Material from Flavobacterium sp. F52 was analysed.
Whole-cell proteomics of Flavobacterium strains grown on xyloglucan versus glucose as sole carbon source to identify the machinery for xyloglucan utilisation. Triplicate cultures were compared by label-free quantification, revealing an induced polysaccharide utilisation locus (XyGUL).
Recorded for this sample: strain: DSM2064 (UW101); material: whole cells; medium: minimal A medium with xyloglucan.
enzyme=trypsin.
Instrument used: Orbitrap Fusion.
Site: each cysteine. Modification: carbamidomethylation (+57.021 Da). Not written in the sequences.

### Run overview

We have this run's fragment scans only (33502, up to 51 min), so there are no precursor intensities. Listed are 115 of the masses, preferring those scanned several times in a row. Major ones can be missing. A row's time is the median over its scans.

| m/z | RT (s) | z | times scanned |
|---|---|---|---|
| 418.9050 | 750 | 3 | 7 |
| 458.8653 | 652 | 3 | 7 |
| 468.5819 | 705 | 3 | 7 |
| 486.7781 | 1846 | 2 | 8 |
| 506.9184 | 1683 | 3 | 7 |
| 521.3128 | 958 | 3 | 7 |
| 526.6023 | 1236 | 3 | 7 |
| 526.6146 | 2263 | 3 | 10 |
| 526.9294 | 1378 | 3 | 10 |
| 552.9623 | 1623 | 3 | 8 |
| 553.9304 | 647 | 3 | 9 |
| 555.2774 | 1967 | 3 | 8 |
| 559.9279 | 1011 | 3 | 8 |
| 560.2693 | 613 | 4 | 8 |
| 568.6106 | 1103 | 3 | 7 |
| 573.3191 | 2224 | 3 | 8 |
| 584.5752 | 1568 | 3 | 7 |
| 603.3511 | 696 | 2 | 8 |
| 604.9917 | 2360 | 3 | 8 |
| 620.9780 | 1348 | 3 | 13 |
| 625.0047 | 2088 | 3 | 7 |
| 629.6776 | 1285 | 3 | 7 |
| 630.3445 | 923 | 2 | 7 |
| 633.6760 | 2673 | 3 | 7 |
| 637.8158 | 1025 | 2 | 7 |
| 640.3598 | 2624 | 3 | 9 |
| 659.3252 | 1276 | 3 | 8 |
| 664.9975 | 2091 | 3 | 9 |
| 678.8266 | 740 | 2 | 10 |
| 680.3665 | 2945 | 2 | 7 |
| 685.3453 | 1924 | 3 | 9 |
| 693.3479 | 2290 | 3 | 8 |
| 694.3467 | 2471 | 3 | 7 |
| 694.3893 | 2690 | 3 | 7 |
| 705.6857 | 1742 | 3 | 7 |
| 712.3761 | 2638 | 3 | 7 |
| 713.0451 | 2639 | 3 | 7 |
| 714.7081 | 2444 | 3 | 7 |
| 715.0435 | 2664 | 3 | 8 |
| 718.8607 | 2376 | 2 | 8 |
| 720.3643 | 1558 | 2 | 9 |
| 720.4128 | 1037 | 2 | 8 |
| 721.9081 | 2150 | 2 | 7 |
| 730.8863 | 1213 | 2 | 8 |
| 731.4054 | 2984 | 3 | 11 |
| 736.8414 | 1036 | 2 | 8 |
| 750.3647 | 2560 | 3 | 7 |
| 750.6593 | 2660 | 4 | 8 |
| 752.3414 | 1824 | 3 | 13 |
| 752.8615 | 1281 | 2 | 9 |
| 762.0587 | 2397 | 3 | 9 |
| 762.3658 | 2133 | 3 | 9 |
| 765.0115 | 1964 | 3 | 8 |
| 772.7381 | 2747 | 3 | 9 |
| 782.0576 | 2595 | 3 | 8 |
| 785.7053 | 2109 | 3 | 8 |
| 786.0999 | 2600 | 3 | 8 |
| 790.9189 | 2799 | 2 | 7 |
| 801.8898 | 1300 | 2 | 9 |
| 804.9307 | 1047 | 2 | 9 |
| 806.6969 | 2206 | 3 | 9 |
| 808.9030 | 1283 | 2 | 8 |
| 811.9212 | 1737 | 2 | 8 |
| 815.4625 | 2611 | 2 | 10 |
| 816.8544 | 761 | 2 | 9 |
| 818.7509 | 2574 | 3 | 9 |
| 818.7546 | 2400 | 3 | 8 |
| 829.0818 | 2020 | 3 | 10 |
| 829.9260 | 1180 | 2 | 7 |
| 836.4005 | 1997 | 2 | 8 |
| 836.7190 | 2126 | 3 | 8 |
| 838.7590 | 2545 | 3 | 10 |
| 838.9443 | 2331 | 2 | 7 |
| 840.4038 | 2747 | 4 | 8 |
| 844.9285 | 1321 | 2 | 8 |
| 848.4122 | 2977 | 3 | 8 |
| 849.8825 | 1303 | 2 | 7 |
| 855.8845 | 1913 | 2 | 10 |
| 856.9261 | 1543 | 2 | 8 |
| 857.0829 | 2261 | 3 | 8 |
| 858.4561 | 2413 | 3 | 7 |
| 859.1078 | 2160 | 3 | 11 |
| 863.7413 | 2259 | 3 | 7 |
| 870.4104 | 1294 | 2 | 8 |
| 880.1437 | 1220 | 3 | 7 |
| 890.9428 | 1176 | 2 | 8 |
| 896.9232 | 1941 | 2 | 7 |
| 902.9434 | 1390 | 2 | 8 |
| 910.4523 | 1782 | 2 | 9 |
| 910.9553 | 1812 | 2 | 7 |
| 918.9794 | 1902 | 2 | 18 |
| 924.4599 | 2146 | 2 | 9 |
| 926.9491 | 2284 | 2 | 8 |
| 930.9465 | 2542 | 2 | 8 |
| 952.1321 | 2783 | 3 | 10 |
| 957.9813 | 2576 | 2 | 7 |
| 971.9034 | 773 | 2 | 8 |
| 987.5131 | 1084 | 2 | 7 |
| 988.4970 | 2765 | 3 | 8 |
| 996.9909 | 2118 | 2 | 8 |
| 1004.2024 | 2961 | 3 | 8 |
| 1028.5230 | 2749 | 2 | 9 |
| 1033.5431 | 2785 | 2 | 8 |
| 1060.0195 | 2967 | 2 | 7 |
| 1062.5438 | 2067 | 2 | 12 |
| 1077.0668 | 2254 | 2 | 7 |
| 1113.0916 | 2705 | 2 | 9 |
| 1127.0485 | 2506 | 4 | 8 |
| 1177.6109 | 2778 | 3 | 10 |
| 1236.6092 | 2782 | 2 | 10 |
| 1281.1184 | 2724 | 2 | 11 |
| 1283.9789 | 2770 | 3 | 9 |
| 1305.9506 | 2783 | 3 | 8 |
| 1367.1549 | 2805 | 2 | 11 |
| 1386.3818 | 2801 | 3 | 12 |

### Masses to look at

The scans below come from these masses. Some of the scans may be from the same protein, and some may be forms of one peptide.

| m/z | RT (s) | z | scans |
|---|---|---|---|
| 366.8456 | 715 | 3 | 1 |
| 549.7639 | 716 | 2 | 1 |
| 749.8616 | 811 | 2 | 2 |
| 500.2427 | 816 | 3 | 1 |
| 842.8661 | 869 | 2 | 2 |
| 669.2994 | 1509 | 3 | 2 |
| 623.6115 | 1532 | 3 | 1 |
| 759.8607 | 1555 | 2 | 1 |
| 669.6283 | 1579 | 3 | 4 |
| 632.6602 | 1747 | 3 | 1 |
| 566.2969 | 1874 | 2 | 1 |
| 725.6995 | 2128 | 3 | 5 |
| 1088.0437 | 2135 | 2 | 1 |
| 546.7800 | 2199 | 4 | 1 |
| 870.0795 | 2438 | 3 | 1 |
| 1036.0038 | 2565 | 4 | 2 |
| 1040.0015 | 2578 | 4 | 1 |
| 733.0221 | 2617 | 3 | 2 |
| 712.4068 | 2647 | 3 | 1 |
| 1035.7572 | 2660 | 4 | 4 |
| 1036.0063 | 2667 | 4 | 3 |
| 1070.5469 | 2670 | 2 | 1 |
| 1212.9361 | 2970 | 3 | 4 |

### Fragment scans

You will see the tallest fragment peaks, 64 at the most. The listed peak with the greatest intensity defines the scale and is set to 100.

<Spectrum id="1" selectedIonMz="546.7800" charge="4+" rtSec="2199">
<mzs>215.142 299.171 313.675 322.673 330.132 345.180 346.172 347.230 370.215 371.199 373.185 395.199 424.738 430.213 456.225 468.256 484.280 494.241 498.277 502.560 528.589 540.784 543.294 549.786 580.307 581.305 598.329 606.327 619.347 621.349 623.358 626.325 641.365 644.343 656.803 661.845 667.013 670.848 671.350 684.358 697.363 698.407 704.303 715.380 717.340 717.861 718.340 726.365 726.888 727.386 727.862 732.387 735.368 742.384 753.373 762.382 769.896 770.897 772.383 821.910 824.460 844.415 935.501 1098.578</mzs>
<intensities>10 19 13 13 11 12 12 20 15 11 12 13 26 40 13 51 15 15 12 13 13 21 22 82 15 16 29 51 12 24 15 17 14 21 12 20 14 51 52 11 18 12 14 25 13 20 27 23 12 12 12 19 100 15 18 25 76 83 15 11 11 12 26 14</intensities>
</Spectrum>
Fragment ions: 299.17 GLQ internal, 347.23 y3+, 424.74 y7++, 430.21 b4+, 468.26 y8++, 484.28 y4+, 540.78 y9-H2O++, 543.29 b5+, 549.79 y9++, 606.33 y10++, 621.35 y5+, 626.33 b6-H2O+, 644.34 b6+, 661.85 y11-H2O++, 670.85 y11++, 671.35 y11++ iso1, 697.36 b7-H2O+, 715.38 b7+, 726.37 y12-H2O++, 735.37 y12++, 762.38 y13-NH3++, 770.90 y13++, 844.42 b8+, 935.50 y8+, 1098.58 y9+
Call: MGLQLTAEEIYSINHHSLK (very high, 99%)
Source protein: Dipeptidyl-peptidase (BB050_02099, A0AAC9GI62, Flavobacterium anhuiense)

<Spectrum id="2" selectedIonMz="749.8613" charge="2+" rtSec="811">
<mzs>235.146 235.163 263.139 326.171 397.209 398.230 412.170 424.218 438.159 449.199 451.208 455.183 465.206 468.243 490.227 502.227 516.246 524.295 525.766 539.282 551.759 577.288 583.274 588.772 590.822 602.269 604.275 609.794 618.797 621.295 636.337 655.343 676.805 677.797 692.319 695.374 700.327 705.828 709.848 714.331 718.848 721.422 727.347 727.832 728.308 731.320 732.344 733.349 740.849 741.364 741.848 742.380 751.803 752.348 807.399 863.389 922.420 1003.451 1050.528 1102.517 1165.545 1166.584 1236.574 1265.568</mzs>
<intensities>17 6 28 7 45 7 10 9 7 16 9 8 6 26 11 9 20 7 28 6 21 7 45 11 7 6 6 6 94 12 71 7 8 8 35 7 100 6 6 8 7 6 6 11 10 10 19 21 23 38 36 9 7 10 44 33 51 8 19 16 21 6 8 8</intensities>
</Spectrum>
Fragment ions: 235.15 a2+, 263.14 b2+, 397.21 y3+, 449.20 b4+, 468.24 y4+, 490.23 PAAYS internal, 516.25 b10++, 525.77 y10++, 539.28 y5+, 551.76 b11++, 577.29 b5+, 583.27 y11++, 609.79 y12-H2O++, 618.80 y12++, 636.34 y6+, 676.81 b13++, 692.32 b6+, 700.33 y13++, 733.35 y7-NH3+, 740.85 precursor-H2O++, 741.36 precursor-NH3++, 807.40 y8+, 863.39 b8+, 922.42 y9+, 1050.53 y10+, 1102.52 b11+, 1165.55 y11+, 1236.57 y12+, 1265.57 b12+
Call: VYADKDGNPAAYSK (very high, 99%)
Source protein: Dipeptidyl-peptidase (BB050_02099, A0AAC9GI62, Flavobacterium anhuiense)

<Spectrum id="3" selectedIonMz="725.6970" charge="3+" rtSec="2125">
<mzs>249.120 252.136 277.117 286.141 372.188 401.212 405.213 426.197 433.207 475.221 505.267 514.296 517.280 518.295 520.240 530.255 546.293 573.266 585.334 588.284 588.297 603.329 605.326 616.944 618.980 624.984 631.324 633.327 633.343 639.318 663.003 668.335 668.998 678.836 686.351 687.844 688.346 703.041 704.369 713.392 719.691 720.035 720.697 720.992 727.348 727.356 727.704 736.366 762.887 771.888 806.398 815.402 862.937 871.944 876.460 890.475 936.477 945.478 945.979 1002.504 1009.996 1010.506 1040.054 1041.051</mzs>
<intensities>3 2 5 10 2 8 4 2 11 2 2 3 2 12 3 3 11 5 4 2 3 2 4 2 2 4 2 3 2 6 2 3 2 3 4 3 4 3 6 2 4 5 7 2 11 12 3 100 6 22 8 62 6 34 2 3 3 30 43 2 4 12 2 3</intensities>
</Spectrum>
Fragment ions: 277.12 EF internal, 286.14 b3+, 401.21 y3+, 405.21 a4+, 433.21 b4+, 514.30 y4+, 518.30 a5+, 546.29 b5+, 585.33 y5+, 605.33 a6+, 633.33 b6+, 639.32 y10++, 678.84 y11-H2O++, 686.35 b7-H2O+, 687.84 y11++, 688.35 y11++ iso1, 704.37 b7+, 713.39 y6+, 719.69 precursor-H2O+++, 720.04 precursor-NH3+++, 727.36 y12-H2O++, 736.37 y12++, 762.89 y13-H2O++, 771.89 y13++, 806.40 y14-H2O++, 815.40 y14++, 862.94 y15-H2O++, 871.94 y15++, 876.46 y7+, 936.48 b17++, 945.48 y16++, 945.98 y16++ iso1, 1010.00 y17++
Call: GVEFLSAPPHTYYQAIPER (very high, 99%)

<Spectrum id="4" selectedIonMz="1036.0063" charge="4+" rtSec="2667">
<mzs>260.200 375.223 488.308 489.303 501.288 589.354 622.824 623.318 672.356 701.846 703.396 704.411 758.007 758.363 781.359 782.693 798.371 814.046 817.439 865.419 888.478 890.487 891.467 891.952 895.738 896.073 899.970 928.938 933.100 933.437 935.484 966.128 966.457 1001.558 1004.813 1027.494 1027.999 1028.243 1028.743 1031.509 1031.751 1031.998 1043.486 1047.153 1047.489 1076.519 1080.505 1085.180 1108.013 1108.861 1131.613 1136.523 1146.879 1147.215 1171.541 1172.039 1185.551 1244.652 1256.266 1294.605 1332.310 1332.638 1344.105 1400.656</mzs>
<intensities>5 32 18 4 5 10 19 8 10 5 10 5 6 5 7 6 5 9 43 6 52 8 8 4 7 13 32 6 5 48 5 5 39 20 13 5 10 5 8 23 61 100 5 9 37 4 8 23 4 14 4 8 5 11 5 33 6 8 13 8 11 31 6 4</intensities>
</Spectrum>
Fragment ions: 260.20 y2+, 375.22 y3+, 488.31 y4+, 501.29 y9++, 589.35 y5+, 622.82 y11++, 672.36 y12++, 701.85 b12++, 703.40 y6+, 758.01 b18+++, 814.05 b20+++, 817.44 y7+, 888.48 y8+, 891.47 y16-NH3++, 895.74 b22+++, 896.07 b22+++ iso1, 899.97 y16++, 928.94 b15++, 933.44 b23+++, 935.48 y17++, 966.46 b24+++, 1001.56 y9+, 1031.51 precursor-H2O++++, 1031.75 precursor-NH3++++, 1032.00 precursor-NH3++++ iso1, 1043.49 b17++, 1047.49 b26+++, 1085.18 b27+++, 1108.86 b28+++, 1136.52 b18++, 1146.88 b29+++, 1147.22 b29+++ iso1, 1172.04 b19++, 1244.65 y11+, 1256.27 b32+++, 1294.61 b33+++, 1332.31 b34+++, 1332.64 b34+++ iso1
Call: TLRPYDDKGNLEYYQNN[Deamidated]WAPMNIVNELANNTLDIK (low, 45%) / TLRPYDDKGNLEYYQN[Deamidated]NWAPMNIVNELANNTLDIK (low, 40%) / other (very low, 15%)
The peaks do not settle the modification site.

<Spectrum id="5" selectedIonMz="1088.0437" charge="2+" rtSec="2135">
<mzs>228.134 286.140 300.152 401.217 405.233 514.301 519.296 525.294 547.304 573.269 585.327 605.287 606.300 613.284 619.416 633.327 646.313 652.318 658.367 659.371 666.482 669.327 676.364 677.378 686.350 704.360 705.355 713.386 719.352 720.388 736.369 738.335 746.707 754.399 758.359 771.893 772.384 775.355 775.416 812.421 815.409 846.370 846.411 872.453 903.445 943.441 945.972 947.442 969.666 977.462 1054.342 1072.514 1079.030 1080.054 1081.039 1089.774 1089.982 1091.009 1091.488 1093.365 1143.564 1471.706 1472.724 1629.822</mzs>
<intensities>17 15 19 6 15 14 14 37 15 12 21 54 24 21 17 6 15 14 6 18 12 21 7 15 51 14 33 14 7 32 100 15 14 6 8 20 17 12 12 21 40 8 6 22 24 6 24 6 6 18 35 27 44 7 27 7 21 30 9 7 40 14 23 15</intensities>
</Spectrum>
Same neutral mass as scan 3, in a different charge state and at about the same time. Recurring here: scan 3's b7+, y3+, y4+, y5+, y6+, y12++, y13++ and y14++.
Fragment ions: 286.14 b3+, 401.22 y3+, 514.30 y4+, 585.33 y5+, 633.33 b6+, 676.36 a7+, 686.35 b7-H2O+, 704.36 b7+, 713.39 y6+, 736.37 y12++, 771.89 y13++, 815.41 y14++, 1079.03 precursor-H2O++, 1471.71 y12+, 1629.82 y14+
Call: GVEFLSAPPHTYYQAIPER (high, 90%)

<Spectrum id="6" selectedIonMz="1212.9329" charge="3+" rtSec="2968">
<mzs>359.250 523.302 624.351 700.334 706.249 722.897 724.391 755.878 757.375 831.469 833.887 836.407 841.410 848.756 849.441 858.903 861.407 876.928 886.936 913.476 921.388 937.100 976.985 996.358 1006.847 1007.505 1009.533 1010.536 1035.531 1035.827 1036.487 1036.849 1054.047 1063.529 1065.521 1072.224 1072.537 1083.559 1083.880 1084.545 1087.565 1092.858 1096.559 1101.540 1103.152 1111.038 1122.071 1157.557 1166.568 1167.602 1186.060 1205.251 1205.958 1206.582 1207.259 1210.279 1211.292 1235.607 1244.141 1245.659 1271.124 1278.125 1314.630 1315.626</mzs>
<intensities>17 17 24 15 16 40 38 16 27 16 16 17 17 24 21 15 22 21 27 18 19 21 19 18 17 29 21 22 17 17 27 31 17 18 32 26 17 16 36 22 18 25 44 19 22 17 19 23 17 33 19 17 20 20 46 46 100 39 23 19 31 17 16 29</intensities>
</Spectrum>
Fragment ions: -
Call: no reliable match

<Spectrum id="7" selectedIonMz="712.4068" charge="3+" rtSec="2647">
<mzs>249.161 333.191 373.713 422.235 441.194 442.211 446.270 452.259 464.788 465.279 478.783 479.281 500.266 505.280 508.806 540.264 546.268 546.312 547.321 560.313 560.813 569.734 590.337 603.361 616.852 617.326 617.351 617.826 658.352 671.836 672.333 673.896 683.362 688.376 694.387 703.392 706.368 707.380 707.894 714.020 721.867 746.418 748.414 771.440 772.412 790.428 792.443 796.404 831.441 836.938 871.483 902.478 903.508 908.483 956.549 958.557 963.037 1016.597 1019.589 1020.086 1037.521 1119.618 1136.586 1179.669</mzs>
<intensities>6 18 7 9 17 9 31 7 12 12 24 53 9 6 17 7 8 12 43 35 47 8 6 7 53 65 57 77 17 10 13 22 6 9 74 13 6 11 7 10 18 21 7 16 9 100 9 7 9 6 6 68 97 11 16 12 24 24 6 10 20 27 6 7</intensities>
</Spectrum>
Fragment ions: 373.71 b7++, 422.24 b8++, 452.26 y8++, 478.78 b9++, 508.81 y9++, 560.31 b10++, 560.81 b10++ iso1, 590.34 y10++, 616.85 b11++, 617.35 b11++ iso1, 703.39 y6+, 746.42 b7+, 772.41 y7-H2O+, 790.43 y7+, 831.44 b15++, 903.51 y8+, 956.55 b9+, 963.04 y17++, 1016.60 y9+, 1019.59 y18++, 1020.09 y18++ iso1, 1119.62 b10+, 1179.67 y10+
Call: PLAIVHDPLYIISNDLLTK (very high, 99%)
Source protein: Dipeptidyl-peptidase (BB050_02099, A0AAC9GI62, Flavobacterium anhuiense)

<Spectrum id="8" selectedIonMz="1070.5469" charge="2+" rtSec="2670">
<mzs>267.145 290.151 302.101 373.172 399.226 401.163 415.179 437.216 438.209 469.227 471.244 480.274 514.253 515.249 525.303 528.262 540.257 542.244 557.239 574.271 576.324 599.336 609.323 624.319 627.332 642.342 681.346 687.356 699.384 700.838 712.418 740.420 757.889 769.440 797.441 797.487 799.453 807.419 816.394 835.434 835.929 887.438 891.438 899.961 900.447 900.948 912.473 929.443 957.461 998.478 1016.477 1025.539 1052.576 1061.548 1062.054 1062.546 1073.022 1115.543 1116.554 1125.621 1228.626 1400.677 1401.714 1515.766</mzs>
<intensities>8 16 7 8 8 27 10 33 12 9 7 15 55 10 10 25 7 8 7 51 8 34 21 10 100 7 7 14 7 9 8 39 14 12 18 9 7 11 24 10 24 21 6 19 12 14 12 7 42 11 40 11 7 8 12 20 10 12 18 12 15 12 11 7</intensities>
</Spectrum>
Fragment ions: 290.15 y2+, 399.23 EGVL internal, 401.16 DEGV internal, 415.18 IDEG internal, 437.22 y3+, 471.24 b4+, 528.26 b5+, 557.24 y4-NH3+, 574.27 y4+, 599.34 a6+, 609.32 b6-H2O+, 627.33 b6+, 687.36 y5+, 700.84 y12++, 712.42 a7+, 740.42 b7+, 769.44 a8+, 797.44 b8+, 816.39 y6+, 835.43 y15++, 887.44 y7+, 891.44 y16-NH3++, 899.96 y16++, 912.47 b9+, 957.46 y17++, 998.48 y8-H2O+, 1016.48 y8+, 1025.54 b10+, 1061.55 precursor-H2O++, 1062.05 precursor-NH3++, 1115.54 y9+, 1228.63 y10+, 1400.68 y12+
Call: IIDEGVLGDLVEAEIHFDR (very high, 99%)

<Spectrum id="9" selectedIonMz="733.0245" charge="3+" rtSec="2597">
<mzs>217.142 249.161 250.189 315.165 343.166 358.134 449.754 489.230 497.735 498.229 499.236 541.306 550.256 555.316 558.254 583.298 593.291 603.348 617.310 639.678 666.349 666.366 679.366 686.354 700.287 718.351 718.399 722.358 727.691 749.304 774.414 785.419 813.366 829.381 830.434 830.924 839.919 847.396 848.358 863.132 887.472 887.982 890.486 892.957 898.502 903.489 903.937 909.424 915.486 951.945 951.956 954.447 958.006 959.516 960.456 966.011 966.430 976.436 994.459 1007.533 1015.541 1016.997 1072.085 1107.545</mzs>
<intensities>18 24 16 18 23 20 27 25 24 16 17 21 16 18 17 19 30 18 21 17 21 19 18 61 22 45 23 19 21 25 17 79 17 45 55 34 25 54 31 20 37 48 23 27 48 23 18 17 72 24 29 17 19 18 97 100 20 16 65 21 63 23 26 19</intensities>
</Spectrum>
Fragment ions: -
Call: no reliable match
A peptide near this m/z would explain some peaks: YINENDINLIFETADHFK/3 at m/z 732.69, with 718.35 y6+, 847.40 y7+, 976.44 b8+, 994.46 y8+, 1107.55 y9+

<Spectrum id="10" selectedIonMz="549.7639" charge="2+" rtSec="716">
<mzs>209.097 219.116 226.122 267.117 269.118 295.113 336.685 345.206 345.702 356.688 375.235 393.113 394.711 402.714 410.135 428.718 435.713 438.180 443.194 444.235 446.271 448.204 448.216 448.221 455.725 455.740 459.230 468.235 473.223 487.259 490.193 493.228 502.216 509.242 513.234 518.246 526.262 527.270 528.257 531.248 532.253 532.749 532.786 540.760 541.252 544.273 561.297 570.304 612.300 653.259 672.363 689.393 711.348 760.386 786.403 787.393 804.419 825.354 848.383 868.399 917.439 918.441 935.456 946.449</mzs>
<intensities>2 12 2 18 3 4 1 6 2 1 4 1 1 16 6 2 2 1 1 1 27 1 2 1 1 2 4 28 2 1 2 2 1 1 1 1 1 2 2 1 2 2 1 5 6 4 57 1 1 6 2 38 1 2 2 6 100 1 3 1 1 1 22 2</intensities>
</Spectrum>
Fragment ions: 267.12 a2+, 295.11 b2+, 336.69 y6-NH3++, 375.24 y3+, 402.71 y7++, 410.14 b3+, 446.27 y4+, 459.23 y8-H2O++, 468.24 y8++, 490.19 MDKD internal, 540.76 precursor-H2O++, 541.25 precursor-NH3++, 544.27 y5-NH3+, 561.30 y5+, 653.26 b5+, 672.36 y6-NH3+, 689.39 y6+, 786.40 y7-H2O+, 787.39 y7-NH3+, 804.42 y7+, 825.35 b7+, 917.44 y8-H2O+, 918.44 y8-NH3+, 935.46 y8+
Call: YMDKDATVR (very high, 99%)
Source protein: Dipeptidyl-peptidase (BB050_02099, A0AAC9GI62, Flavobacterium anhuiense)

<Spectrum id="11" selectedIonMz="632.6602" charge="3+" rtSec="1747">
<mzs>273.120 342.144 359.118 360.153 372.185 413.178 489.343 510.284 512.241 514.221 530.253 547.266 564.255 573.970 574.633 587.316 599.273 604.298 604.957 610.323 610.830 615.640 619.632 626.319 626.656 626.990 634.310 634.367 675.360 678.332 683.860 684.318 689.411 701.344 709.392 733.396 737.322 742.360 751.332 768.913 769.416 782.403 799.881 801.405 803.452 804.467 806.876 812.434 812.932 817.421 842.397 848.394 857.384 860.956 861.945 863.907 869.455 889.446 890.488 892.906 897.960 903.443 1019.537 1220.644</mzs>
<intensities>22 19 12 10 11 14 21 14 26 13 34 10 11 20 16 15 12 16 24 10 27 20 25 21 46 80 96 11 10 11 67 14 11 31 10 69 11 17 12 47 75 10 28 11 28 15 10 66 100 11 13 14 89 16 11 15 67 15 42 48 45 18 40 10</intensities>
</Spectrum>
Fragment ions: 273.12 b3+, 342.14 b4-H2O+, 360.15 b4+, 372.19 NSAV internal, 413.18 b5-H2O+, 489.34 y4+, 512.24 b6-H2O+, 530.25 b6+, 610.32 y11++, 626.66 precursor-H2O+++, 626.99 precursor-NH3+++, 675.36 y12-NH3++, 683.86 y12++, 689.41 y6+, 733.40 y13++, 768.91 y14++, 769.42 y14++ iso1, 803.45 y7+, 812.43 y15++, 812.93 y15++ iso1, 860.96 y16-NH3++, 869.46 y16++, 889.45 y17-NH3++, 890.49 y8+, 897.96 y17++, 1019.54 y9+
Call: TGNSAVFSLESNAETLKK (very high, 99%)

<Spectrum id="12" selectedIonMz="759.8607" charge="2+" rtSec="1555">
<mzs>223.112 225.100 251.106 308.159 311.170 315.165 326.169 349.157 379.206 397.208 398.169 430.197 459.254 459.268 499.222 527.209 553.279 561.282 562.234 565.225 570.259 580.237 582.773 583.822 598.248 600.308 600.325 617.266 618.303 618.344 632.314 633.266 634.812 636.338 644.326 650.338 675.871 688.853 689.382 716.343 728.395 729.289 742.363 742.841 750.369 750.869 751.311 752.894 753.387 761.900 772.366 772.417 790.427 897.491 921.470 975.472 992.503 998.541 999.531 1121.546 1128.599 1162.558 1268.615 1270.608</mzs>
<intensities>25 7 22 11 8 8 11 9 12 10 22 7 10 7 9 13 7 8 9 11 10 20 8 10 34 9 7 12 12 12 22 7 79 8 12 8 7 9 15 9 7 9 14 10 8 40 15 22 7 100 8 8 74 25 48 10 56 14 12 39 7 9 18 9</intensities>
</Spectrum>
Fragment ions: 398.17 b3+, 527.21 b4+, 561.28 y10++, 580.24 b5-H2O+, 598.25 b5+, 618.34 y5+, 634.81 y11++, 689.38 y6+, 716.34 y12++, 729.29 b6+, 772.42 y7-H2O+, 790.43 y7+, 921.47 y8+, 975.47 y9-NH3+, 992.50 y9+, 1121.55 y10+, 1268.62 y11+
Call: SYFEAMTAEDKVK (very high, 99%)

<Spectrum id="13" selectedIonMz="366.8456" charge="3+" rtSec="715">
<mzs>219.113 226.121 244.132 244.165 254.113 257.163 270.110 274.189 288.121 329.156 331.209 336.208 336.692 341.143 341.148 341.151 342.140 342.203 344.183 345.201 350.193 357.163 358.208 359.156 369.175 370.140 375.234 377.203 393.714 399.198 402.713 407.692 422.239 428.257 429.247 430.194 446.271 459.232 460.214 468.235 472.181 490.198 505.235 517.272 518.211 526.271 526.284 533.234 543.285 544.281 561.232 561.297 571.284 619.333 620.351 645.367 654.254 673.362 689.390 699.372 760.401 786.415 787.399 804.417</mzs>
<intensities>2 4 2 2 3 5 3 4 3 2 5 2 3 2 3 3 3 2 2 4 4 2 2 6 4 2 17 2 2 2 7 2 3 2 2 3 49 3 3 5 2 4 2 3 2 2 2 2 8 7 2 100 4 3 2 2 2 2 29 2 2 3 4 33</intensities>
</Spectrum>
Same neutral mass as scan 10, in a different charge state and at about the same time. The peaks in common include scan 10's y3+, y4+, y5+, y6+, y7+, y7++ and y8++.
Fragment ions: 257.16 y2-NH3+, 274.19 y2+, 345.20 y6++, 358.21 y3-NH3+, 359.16 DKD internal, 375.23 y3+, 393.71 y7-H2O++, 402.71 y7++, 428.26 y4-H2O+, 429.25 y4-NH3+, 430.19 DKDA internal, 446.27 y4+, 459.23 y8-H2O++, 468.24 y8++, 490.20 MDKD internal, 543.29 y5-H2O+, 561.30 y5+, 689.39 y6+, 786.42 y7-H2O+, 787.40 y7-NH3+, 804.42 y7+
Call: YMDKDATVR (very high, 99%)
Source protein: Dipeptidyl-peptidase (BB050_02099, A0AAC9GI62, Flavobacterium anhuiense)

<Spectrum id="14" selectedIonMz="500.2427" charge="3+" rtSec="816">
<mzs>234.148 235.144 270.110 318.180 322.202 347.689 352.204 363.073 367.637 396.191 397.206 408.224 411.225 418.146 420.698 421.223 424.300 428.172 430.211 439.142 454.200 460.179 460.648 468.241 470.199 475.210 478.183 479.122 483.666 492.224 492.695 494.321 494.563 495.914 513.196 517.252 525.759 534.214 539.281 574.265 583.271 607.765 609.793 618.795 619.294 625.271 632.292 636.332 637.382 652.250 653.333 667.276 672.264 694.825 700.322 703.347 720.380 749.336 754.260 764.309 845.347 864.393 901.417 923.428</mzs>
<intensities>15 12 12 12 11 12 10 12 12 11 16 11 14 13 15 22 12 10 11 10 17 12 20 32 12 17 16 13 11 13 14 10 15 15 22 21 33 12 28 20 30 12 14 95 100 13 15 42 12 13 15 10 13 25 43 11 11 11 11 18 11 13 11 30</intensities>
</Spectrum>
The same neutral mass as scan 2, in a different charge state and at about the same time. Recurring here: scan 2's y3+, y4+, y5+, y6+, y10++, y11++, y12++ and y13++.
Fragment ions: 234.15 y2+, 235.14 a2+, 397.21 y3+, 468.24 y4+, 494.56 precursor-NH3+++, 517.25 y10-NH3++, 525.76 y10++, 539.28 y5+, 574.27 y11-H2O++, 583.27 y11++, 609.79 y12-H2O++, 618.80 y12++, 619.29 y6-NH3+, 636.33 y6+, 700.32 y13++, 749.34 b7+
Call: VYADKDGNPAAYSK (very high, 99%)
Source protein: Dipeptidyl-peptidase (BB050_02099, A0AAC9GI62, Flavobacterium anhuiense)

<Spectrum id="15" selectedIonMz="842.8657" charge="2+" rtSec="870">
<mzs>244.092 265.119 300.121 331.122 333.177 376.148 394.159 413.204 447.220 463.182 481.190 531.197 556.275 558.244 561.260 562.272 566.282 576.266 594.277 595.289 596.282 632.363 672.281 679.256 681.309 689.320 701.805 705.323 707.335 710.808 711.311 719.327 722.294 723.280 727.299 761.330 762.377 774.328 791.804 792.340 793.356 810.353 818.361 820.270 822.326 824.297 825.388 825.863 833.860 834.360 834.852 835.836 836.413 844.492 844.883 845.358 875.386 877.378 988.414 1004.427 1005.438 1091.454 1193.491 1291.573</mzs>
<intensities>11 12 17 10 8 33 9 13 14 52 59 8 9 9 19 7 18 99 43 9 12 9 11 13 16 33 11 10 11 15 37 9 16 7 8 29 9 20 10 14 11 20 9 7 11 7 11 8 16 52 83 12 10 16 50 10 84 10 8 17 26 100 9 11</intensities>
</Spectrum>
Fragment ions: 265.12 b2+, 333.18 y3+, 376.15 b3-H2O+, 394.16 b3+, 447.22 y4+, 463.18 b4-H2O+, 481.19 b4+, 561.26 y5+, 566.28 a5+, 576.27 b5-H2O+, 594.28 b5+, 681.31 b6+, 689.32 y6+, 701.81 y13-H2O++, 710.81 y13++, 761.33 y14++, 792.34 b7-H2O+, 810.35 b7+, 818.36 y7+, 833.86 precursor-H2O++, 834.36 precursor-NH3++, 875.39 y8+, 1004.43 y9+, 1091.45 y10+, 1291.57 y12+
Call: YTESISEGEQNNDAK (very high, 99%)

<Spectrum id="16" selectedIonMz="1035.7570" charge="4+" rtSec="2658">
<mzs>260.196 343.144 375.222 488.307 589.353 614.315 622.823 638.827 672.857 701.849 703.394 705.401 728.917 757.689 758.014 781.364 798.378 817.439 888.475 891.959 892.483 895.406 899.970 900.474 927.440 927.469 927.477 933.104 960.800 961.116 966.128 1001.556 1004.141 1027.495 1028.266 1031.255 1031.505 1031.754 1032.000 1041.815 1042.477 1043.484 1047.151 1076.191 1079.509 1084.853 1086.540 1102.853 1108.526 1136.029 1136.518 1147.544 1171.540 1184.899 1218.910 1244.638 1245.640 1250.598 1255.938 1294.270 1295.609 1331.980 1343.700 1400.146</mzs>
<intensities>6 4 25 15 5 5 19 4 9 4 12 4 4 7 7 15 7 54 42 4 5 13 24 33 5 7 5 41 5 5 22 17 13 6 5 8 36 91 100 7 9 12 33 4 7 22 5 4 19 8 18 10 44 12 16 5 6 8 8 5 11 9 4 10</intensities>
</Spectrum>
Fragment ions: 260.20 y2+, 343.14 PMN internal, 375.22 y3+, 488.31 y4+, 589.35 y5+, 614.32 y11-NH3++, 622.82 y11++, 701.85 b12++, 703.39 y6+, 757.69 b18+++, 781.36 b19+++, 817.44 y7+, 888.48 y8+, 895.41 b22+++, 899.97 y16++, 900.47 y16++ iso1, 933.10 b23+++, 966.13 b24+++, 1001.56 y9+, 1004.14 b25+++, 1031.26 precursor-H2O++++, 1031.51 precursor-NH3++++, 1031.75 precursor-NH3++++ iso1, 1032.00 precursor-NH3++++ iso2, 1047.15 b26+++, 1084.85 b27+++, 1108.53 b28+++, 1136.03 b18++, 1171.54 b19++, 1244.64 y11+, 1245.64 y11+ iso1, 1255.94 b32+++, 1294.27 b33+++, 1331.98 b34+++, 1343.70 y12+
Call: TLRPYDDKGNLEYYQNNWAPMNIVNELANNTLDIK (high, 90%)

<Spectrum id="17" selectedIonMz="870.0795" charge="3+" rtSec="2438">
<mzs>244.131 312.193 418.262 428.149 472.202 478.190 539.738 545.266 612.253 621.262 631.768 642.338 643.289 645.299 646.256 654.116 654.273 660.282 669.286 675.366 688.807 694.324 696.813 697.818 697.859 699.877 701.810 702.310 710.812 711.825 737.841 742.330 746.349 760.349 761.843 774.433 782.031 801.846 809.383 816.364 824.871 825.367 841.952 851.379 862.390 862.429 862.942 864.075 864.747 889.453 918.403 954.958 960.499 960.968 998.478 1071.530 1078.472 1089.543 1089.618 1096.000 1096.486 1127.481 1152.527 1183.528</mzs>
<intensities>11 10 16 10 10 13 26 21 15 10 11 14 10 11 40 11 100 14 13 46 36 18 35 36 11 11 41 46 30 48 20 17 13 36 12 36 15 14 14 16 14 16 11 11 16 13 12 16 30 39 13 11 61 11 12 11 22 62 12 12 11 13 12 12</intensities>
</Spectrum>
Fragment ions: -
Call: no confident match

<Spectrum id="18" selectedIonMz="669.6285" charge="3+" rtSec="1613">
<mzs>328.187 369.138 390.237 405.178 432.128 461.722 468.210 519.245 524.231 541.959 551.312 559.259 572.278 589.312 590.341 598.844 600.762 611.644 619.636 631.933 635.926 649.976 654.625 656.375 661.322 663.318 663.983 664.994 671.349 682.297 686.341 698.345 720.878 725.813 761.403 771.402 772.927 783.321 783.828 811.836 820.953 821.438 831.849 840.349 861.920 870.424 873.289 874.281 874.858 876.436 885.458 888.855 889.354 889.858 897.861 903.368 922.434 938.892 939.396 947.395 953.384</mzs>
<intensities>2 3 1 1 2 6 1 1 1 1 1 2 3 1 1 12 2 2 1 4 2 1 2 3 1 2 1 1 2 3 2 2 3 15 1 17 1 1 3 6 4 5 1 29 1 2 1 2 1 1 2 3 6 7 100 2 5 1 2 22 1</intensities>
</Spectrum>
Fragment ions: 328.19 b3+, 461.72 y7++, 572.28 y4-NH3+, 600.76 y9++, 631.93 y16+++, 682.30 y10++, 725.81 y11++, 783.32 y12++, 811.84 y13++, 840.35 y14++, 888.86 y15-H2O++, 889.35 y15-NH3++, 889.86 y15-NH3++ iso1, 897.86 y15++, 922.43 y7+, 947.40 y16++, 953.38 b9-NH3+
Call: IVN[Deamidated]GGDSYYDFGEERER (very high, 99%)

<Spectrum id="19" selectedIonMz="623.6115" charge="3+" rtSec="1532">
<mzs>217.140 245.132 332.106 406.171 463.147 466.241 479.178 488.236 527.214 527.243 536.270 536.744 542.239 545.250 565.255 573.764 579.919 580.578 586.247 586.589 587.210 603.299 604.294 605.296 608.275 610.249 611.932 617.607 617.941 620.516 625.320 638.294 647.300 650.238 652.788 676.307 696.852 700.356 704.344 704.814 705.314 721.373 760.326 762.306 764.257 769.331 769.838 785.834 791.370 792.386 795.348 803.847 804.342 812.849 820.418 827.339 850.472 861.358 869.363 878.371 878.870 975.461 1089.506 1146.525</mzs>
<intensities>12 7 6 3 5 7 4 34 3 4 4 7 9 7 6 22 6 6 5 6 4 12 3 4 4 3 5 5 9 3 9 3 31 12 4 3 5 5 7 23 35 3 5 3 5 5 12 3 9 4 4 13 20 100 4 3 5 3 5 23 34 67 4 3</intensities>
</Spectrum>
Fragment ions: 217.14 a2+, 245.13 b2+, 332.11 SED internal, 463.15 MSED internal, 466.24 y4+, 479.18 SEDF internal, 488.24 y9++, 536.74 y10-NH3++, 542.24 y15+++, 545.25 y10++, 565.26 y11-NH3++, 573.76 y11++, 603.30 y5+, 617.61 precursor-H2O+++, 617.94 precursor-NH3+++, 638.29 y12-H2O++, 647.30 y12++, 704.34 y6+, 704.81 y13++, 705.31 y13++ iso1, 760.33 y14-H2O++, 762.31 b7-H2O+, 769.33 y14++, 791.37 y7+, 803.85 y15-H2O++, 804.34 y15-NH3++, 812.85 y15++, 869.36 y16-H2O++, 878.37 y16++, 878.87 y16++ iso1, 975.46 y9+, 1089.51 y10+, 1146.53 y11+
Call: IMSEDFGNPSSTHSFGR (very high, 99%)

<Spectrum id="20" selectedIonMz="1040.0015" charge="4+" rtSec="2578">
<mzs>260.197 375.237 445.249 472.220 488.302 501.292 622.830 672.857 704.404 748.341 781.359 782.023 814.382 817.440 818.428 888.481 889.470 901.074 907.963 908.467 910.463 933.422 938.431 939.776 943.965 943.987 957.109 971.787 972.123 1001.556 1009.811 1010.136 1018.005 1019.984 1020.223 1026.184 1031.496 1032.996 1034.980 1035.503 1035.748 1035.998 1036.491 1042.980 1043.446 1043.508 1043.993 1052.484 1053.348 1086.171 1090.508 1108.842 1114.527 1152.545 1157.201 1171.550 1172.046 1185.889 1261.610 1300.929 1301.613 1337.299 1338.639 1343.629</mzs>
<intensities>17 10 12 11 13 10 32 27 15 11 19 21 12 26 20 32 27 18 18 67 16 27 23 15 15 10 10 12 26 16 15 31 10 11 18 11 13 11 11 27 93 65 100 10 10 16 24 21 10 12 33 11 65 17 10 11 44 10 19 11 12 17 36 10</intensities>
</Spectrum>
Compared with scan 16, this peptide measures about 16.98 Da heavier. Recurring here: that scan's b19++, b19+++, y2+, y4+, y7+, y8+, y9+ and y11++. Shifted by that mass, divided by the ion's charge: scan 16's b22+++ to 901.07, b24+++ to 971.79, b25+++ to 1009.81, b27+++ to 1090.51, b32+++ to 1261.61.
Fragment ions: 260.20 y2+, 488.30 y4+, 501.29 y9++, 622.83 y11++, 781.36 b19+++, 817.44 y7+, 888.48 y8+, 901.07 b22+++, 908.47 y16++, 943.99 y17++, 971.79 b24+++, 972.12 b24+++ iso1, 1001.56 y9+, 1009.81 b25+++, 1010.14 b25+++ iso1, 1035.50 precursor-H2O++++, 1035.75 precursor-NH3++++, 1036.00 precursor-NH3++++ iso1, 1042.98 b17++, 1090.51 b27+++, 1171.55 b19++, 1261.61 b32+++
Call: TLRPYDDKGNLEYYQNNWAPM[Oxidation]N[Deamidated]IVNELANNTLDIK (low, 55%) / TLRPYDDKGNLEYYQNNWAPM[Oxidation]NIVN[Deamidated]ELANNTLDIK (very low, 15%) / other (very low, 30%)
The peaks do not settle the modification site.

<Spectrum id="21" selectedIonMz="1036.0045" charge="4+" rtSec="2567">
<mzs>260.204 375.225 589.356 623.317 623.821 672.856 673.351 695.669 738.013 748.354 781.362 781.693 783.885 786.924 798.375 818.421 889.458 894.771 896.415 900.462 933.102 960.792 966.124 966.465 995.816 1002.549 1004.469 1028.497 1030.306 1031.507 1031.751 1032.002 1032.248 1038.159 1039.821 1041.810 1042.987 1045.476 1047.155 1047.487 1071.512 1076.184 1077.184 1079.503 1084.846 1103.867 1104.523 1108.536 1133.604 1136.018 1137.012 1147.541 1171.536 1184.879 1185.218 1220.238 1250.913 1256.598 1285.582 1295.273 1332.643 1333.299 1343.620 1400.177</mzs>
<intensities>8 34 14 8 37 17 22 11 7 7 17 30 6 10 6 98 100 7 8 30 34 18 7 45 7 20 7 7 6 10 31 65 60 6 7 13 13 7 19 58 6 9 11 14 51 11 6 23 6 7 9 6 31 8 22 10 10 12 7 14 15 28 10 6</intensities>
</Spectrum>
Relative to scan 16, this peptide measures about 0.99 Da heavier. Recurring here: scan 16's b19+++, b23+++, b24+++, b26+++, b27+++, b28+++, y3+ and y5+. Moved by the same mass, divided by the ion's charge: that scan's y7+ to 818.42, y8+ to 889.46, y9+ to 1002.55, y11++ to 623.32, y16++ to 900.46.
Fragment ions: 375.23 y3+, 589.36 y5+, 623.32 y11++, 672.86 y12++, 695.67 b17+++, 781.36 b19+++, 781.69 b19+++ iso1, 818.42 y7+, 889.46 y8+, 900.46 y16++, 933.10 b23+++, 966.12 b24+++, 1002.55 y9+, 1028.50 b9-H2O+, 1031.51 precursor-H2O++++, 1031.75 precursor-NH3++++, 1032.00 precursor-NH3++++ iso1, 1032.25 precursor-NH3++++ iso2, 1042.99 b17++, 1047.16 b26+++, 1047.49 b26+++ iso1, 1084.85 b27+++, 1108.54 b28+++, 1136.02 b18++, 1171.54 b19++, 1184.88 b30+++, 1185.22 b30+++ iso1, 1285.58 b21++
Call: TLRPYDDKGNLEYYQNNWAPMNIVNELANN[Deamidated]TLDIK (low, 55%) / TLRPYDDKGNLEYYQNNWAPMNIVNELAN[Deamidated]NTLDIK (very low, 30%) / other (very low, 15%)
The peaks do not settle the modification site.

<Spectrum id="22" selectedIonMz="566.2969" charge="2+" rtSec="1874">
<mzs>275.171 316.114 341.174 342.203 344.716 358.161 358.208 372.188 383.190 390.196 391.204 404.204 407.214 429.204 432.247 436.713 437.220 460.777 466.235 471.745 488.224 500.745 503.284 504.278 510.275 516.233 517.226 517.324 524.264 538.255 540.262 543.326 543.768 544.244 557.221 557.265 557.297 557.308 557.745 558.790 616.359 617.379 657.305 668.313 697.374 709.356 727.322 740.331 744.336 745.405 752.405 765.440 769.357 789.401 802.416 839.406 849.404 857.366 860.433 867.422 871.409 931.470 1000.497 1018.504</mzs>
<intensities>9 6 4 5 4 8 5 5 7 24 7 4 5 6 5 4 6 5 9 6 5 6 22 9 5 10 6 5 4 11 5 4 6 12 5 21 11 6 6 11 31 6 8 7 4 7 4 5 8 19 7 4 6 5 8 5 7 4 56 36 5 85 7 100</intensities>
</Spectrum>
Fragment ions: 275.17 y3+, 316.11 ADE internal, 342.20 LLD internal, 358.16 DEL internal, 372.19 y4-H2O+, 390.20 y4+, 466.24 y9++, 500.75 y10-H2O++, 503.28 y5+, 516.23 b5+, 557.30 precursor-H2O++, 616.36 y6+, 745.41 y7+, 839.41 b8-H2O+, 860.43 y8+, 931.47 y9+, 1000.50 y10-H2O+, 1018.50 y10+
Call: ISADELLDAGK (very high, 99%)

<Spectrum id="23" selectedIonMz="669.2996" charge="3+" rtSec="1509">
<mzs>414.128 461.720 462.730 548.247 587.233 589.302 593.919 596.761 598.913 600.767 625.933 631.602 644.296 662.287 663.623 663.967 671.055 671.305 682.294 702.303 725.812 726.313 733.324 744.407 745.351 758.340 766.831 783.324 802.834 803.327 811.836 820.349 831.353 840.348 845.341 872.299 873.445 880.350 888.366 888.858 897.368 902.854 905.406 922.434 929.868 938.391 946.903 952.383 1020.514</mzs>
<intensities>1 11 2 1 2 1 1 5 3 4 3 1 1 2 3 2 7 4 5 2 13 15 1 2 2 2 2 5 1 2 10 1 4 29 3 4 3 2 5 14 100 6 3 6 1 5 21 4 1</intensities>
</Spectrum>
Compared with scan 18, the neutral mass is about 0.99 Da lighter. The peaks in common include that scan's y7+, y7++, y9++, y10++, y11++, y12++, y13++ and y14++. Shifted by that mass, divided by the ion's charge: scan 18's y15++ to 897.37, y16++ to 946.90, y16+++ to 631.60.
Fragment ions: 461.72 y7++, 589.30 y4+, 600.77 y9++, 631.60 y16+++, 663.62 precursor-NH3+++, 682.29 y10++, 725.81 y11++, 726.31 y11++ iso1, 758.34 y6-NH3+, 783.32 y12++, 802.83 y13-H2O++, 803.33 y13-NH3++, 811.84 y13++, 840.35 y14++, 888.37 y15-H2O++, 888.86 y15-NH3++, 897.37 y15++, 905.41 y7-NH3+, 922.43 y7+, 938.39 y16-NH3++, 946.90 y16++
Call: IVNGGDSYYDFGEERER (very high, 99%)

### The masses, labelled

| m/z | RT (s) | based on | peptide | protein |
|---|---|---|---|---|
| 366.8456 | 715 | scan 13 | YMDKDATVR | Dipeptidyl-peptidase (A0AAC9GI62) |
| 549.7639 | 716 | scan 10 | YMDKDATVR | Dipeptidyl-peptidase (A0AAC9GI62) |
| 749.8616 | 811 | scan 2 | VYADKDGNPAAYSK | Dipeptidyl-peptidase (A0AAC9GI62) |
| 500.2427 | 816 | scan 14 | VYADKDGNPAAYSK | Dipeptidyl-peptidase (A0AAC9GI62) |
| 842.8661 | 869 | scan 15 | YTESISEGEQNNDAK | - |
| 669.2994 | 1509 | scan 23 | IVNGGDSYYDFGEERER | - |
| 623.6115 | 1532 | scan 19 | IMSEDFGNPSSTHSFGR | - |
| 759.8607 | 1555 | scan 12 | SYFEAMTAEDKVK | - |
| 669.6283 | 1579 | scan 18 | IVN[Deamidated]GGDSYYDFGEERER | - |
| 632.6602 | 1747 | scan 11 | TGNSAVFSLESNAETLKK | - |
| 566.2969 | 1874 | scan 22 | ISADELLDAGK | - |
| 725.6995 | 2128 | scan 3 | GVEFLSAPPHTYYQAIPER | - |
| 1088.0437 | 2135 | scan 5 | GVEFLSAPPHTYYQAIPER | - |
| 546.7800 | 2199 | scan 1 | MGLQLTAEEIYSINHHSLK | Dipeptidyl-peptidase (A0AAC9GI62) |
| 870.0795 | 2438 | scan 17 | not assigned | - |
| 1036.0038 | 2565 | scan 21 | TLRPYDDKGNLEYYQNNWAPMNIVNELANN[Deamidated]TLDIK (site uncertain) | - |
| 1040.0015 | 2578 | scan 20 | TLRPYDDKGNLEYYQNNWAPM[Oxidation]N[Deamidated]IVNELANNTLDIK (uncertain) | - |
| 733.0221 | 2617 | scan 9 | not assigned | - |
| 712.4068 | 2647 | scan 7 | PLAIVHDPLYIISNDLLTK | Dipeptidyl-peptidase (A0AAC9GI62) |
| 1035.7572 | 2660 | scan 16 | TLRPYDDKGNLEYYQNNWAPMNIVNELANNTLDIK | - |
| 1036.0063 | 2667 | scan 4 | TLRPYDDKGNLEYYQNN[Deamidated]WAPMNIVNELANNTLDIK (site uncertain) | - |
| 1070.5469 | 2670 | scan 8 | IIDEGVLGDLVEAEIHFDR | - |
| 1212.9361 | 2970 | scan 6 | not assigned | - |

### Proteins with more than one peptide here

- Scans 1, 2, 7, 10, 13 and 14: 4 peptides of Dipeptidyl-peptidase (BB050_02099, A0AAC9GI62, Flavobacterium anhuiense). These scans cover residues 40-58, 226-239, 306-314 and 508-526 of its 714 residues.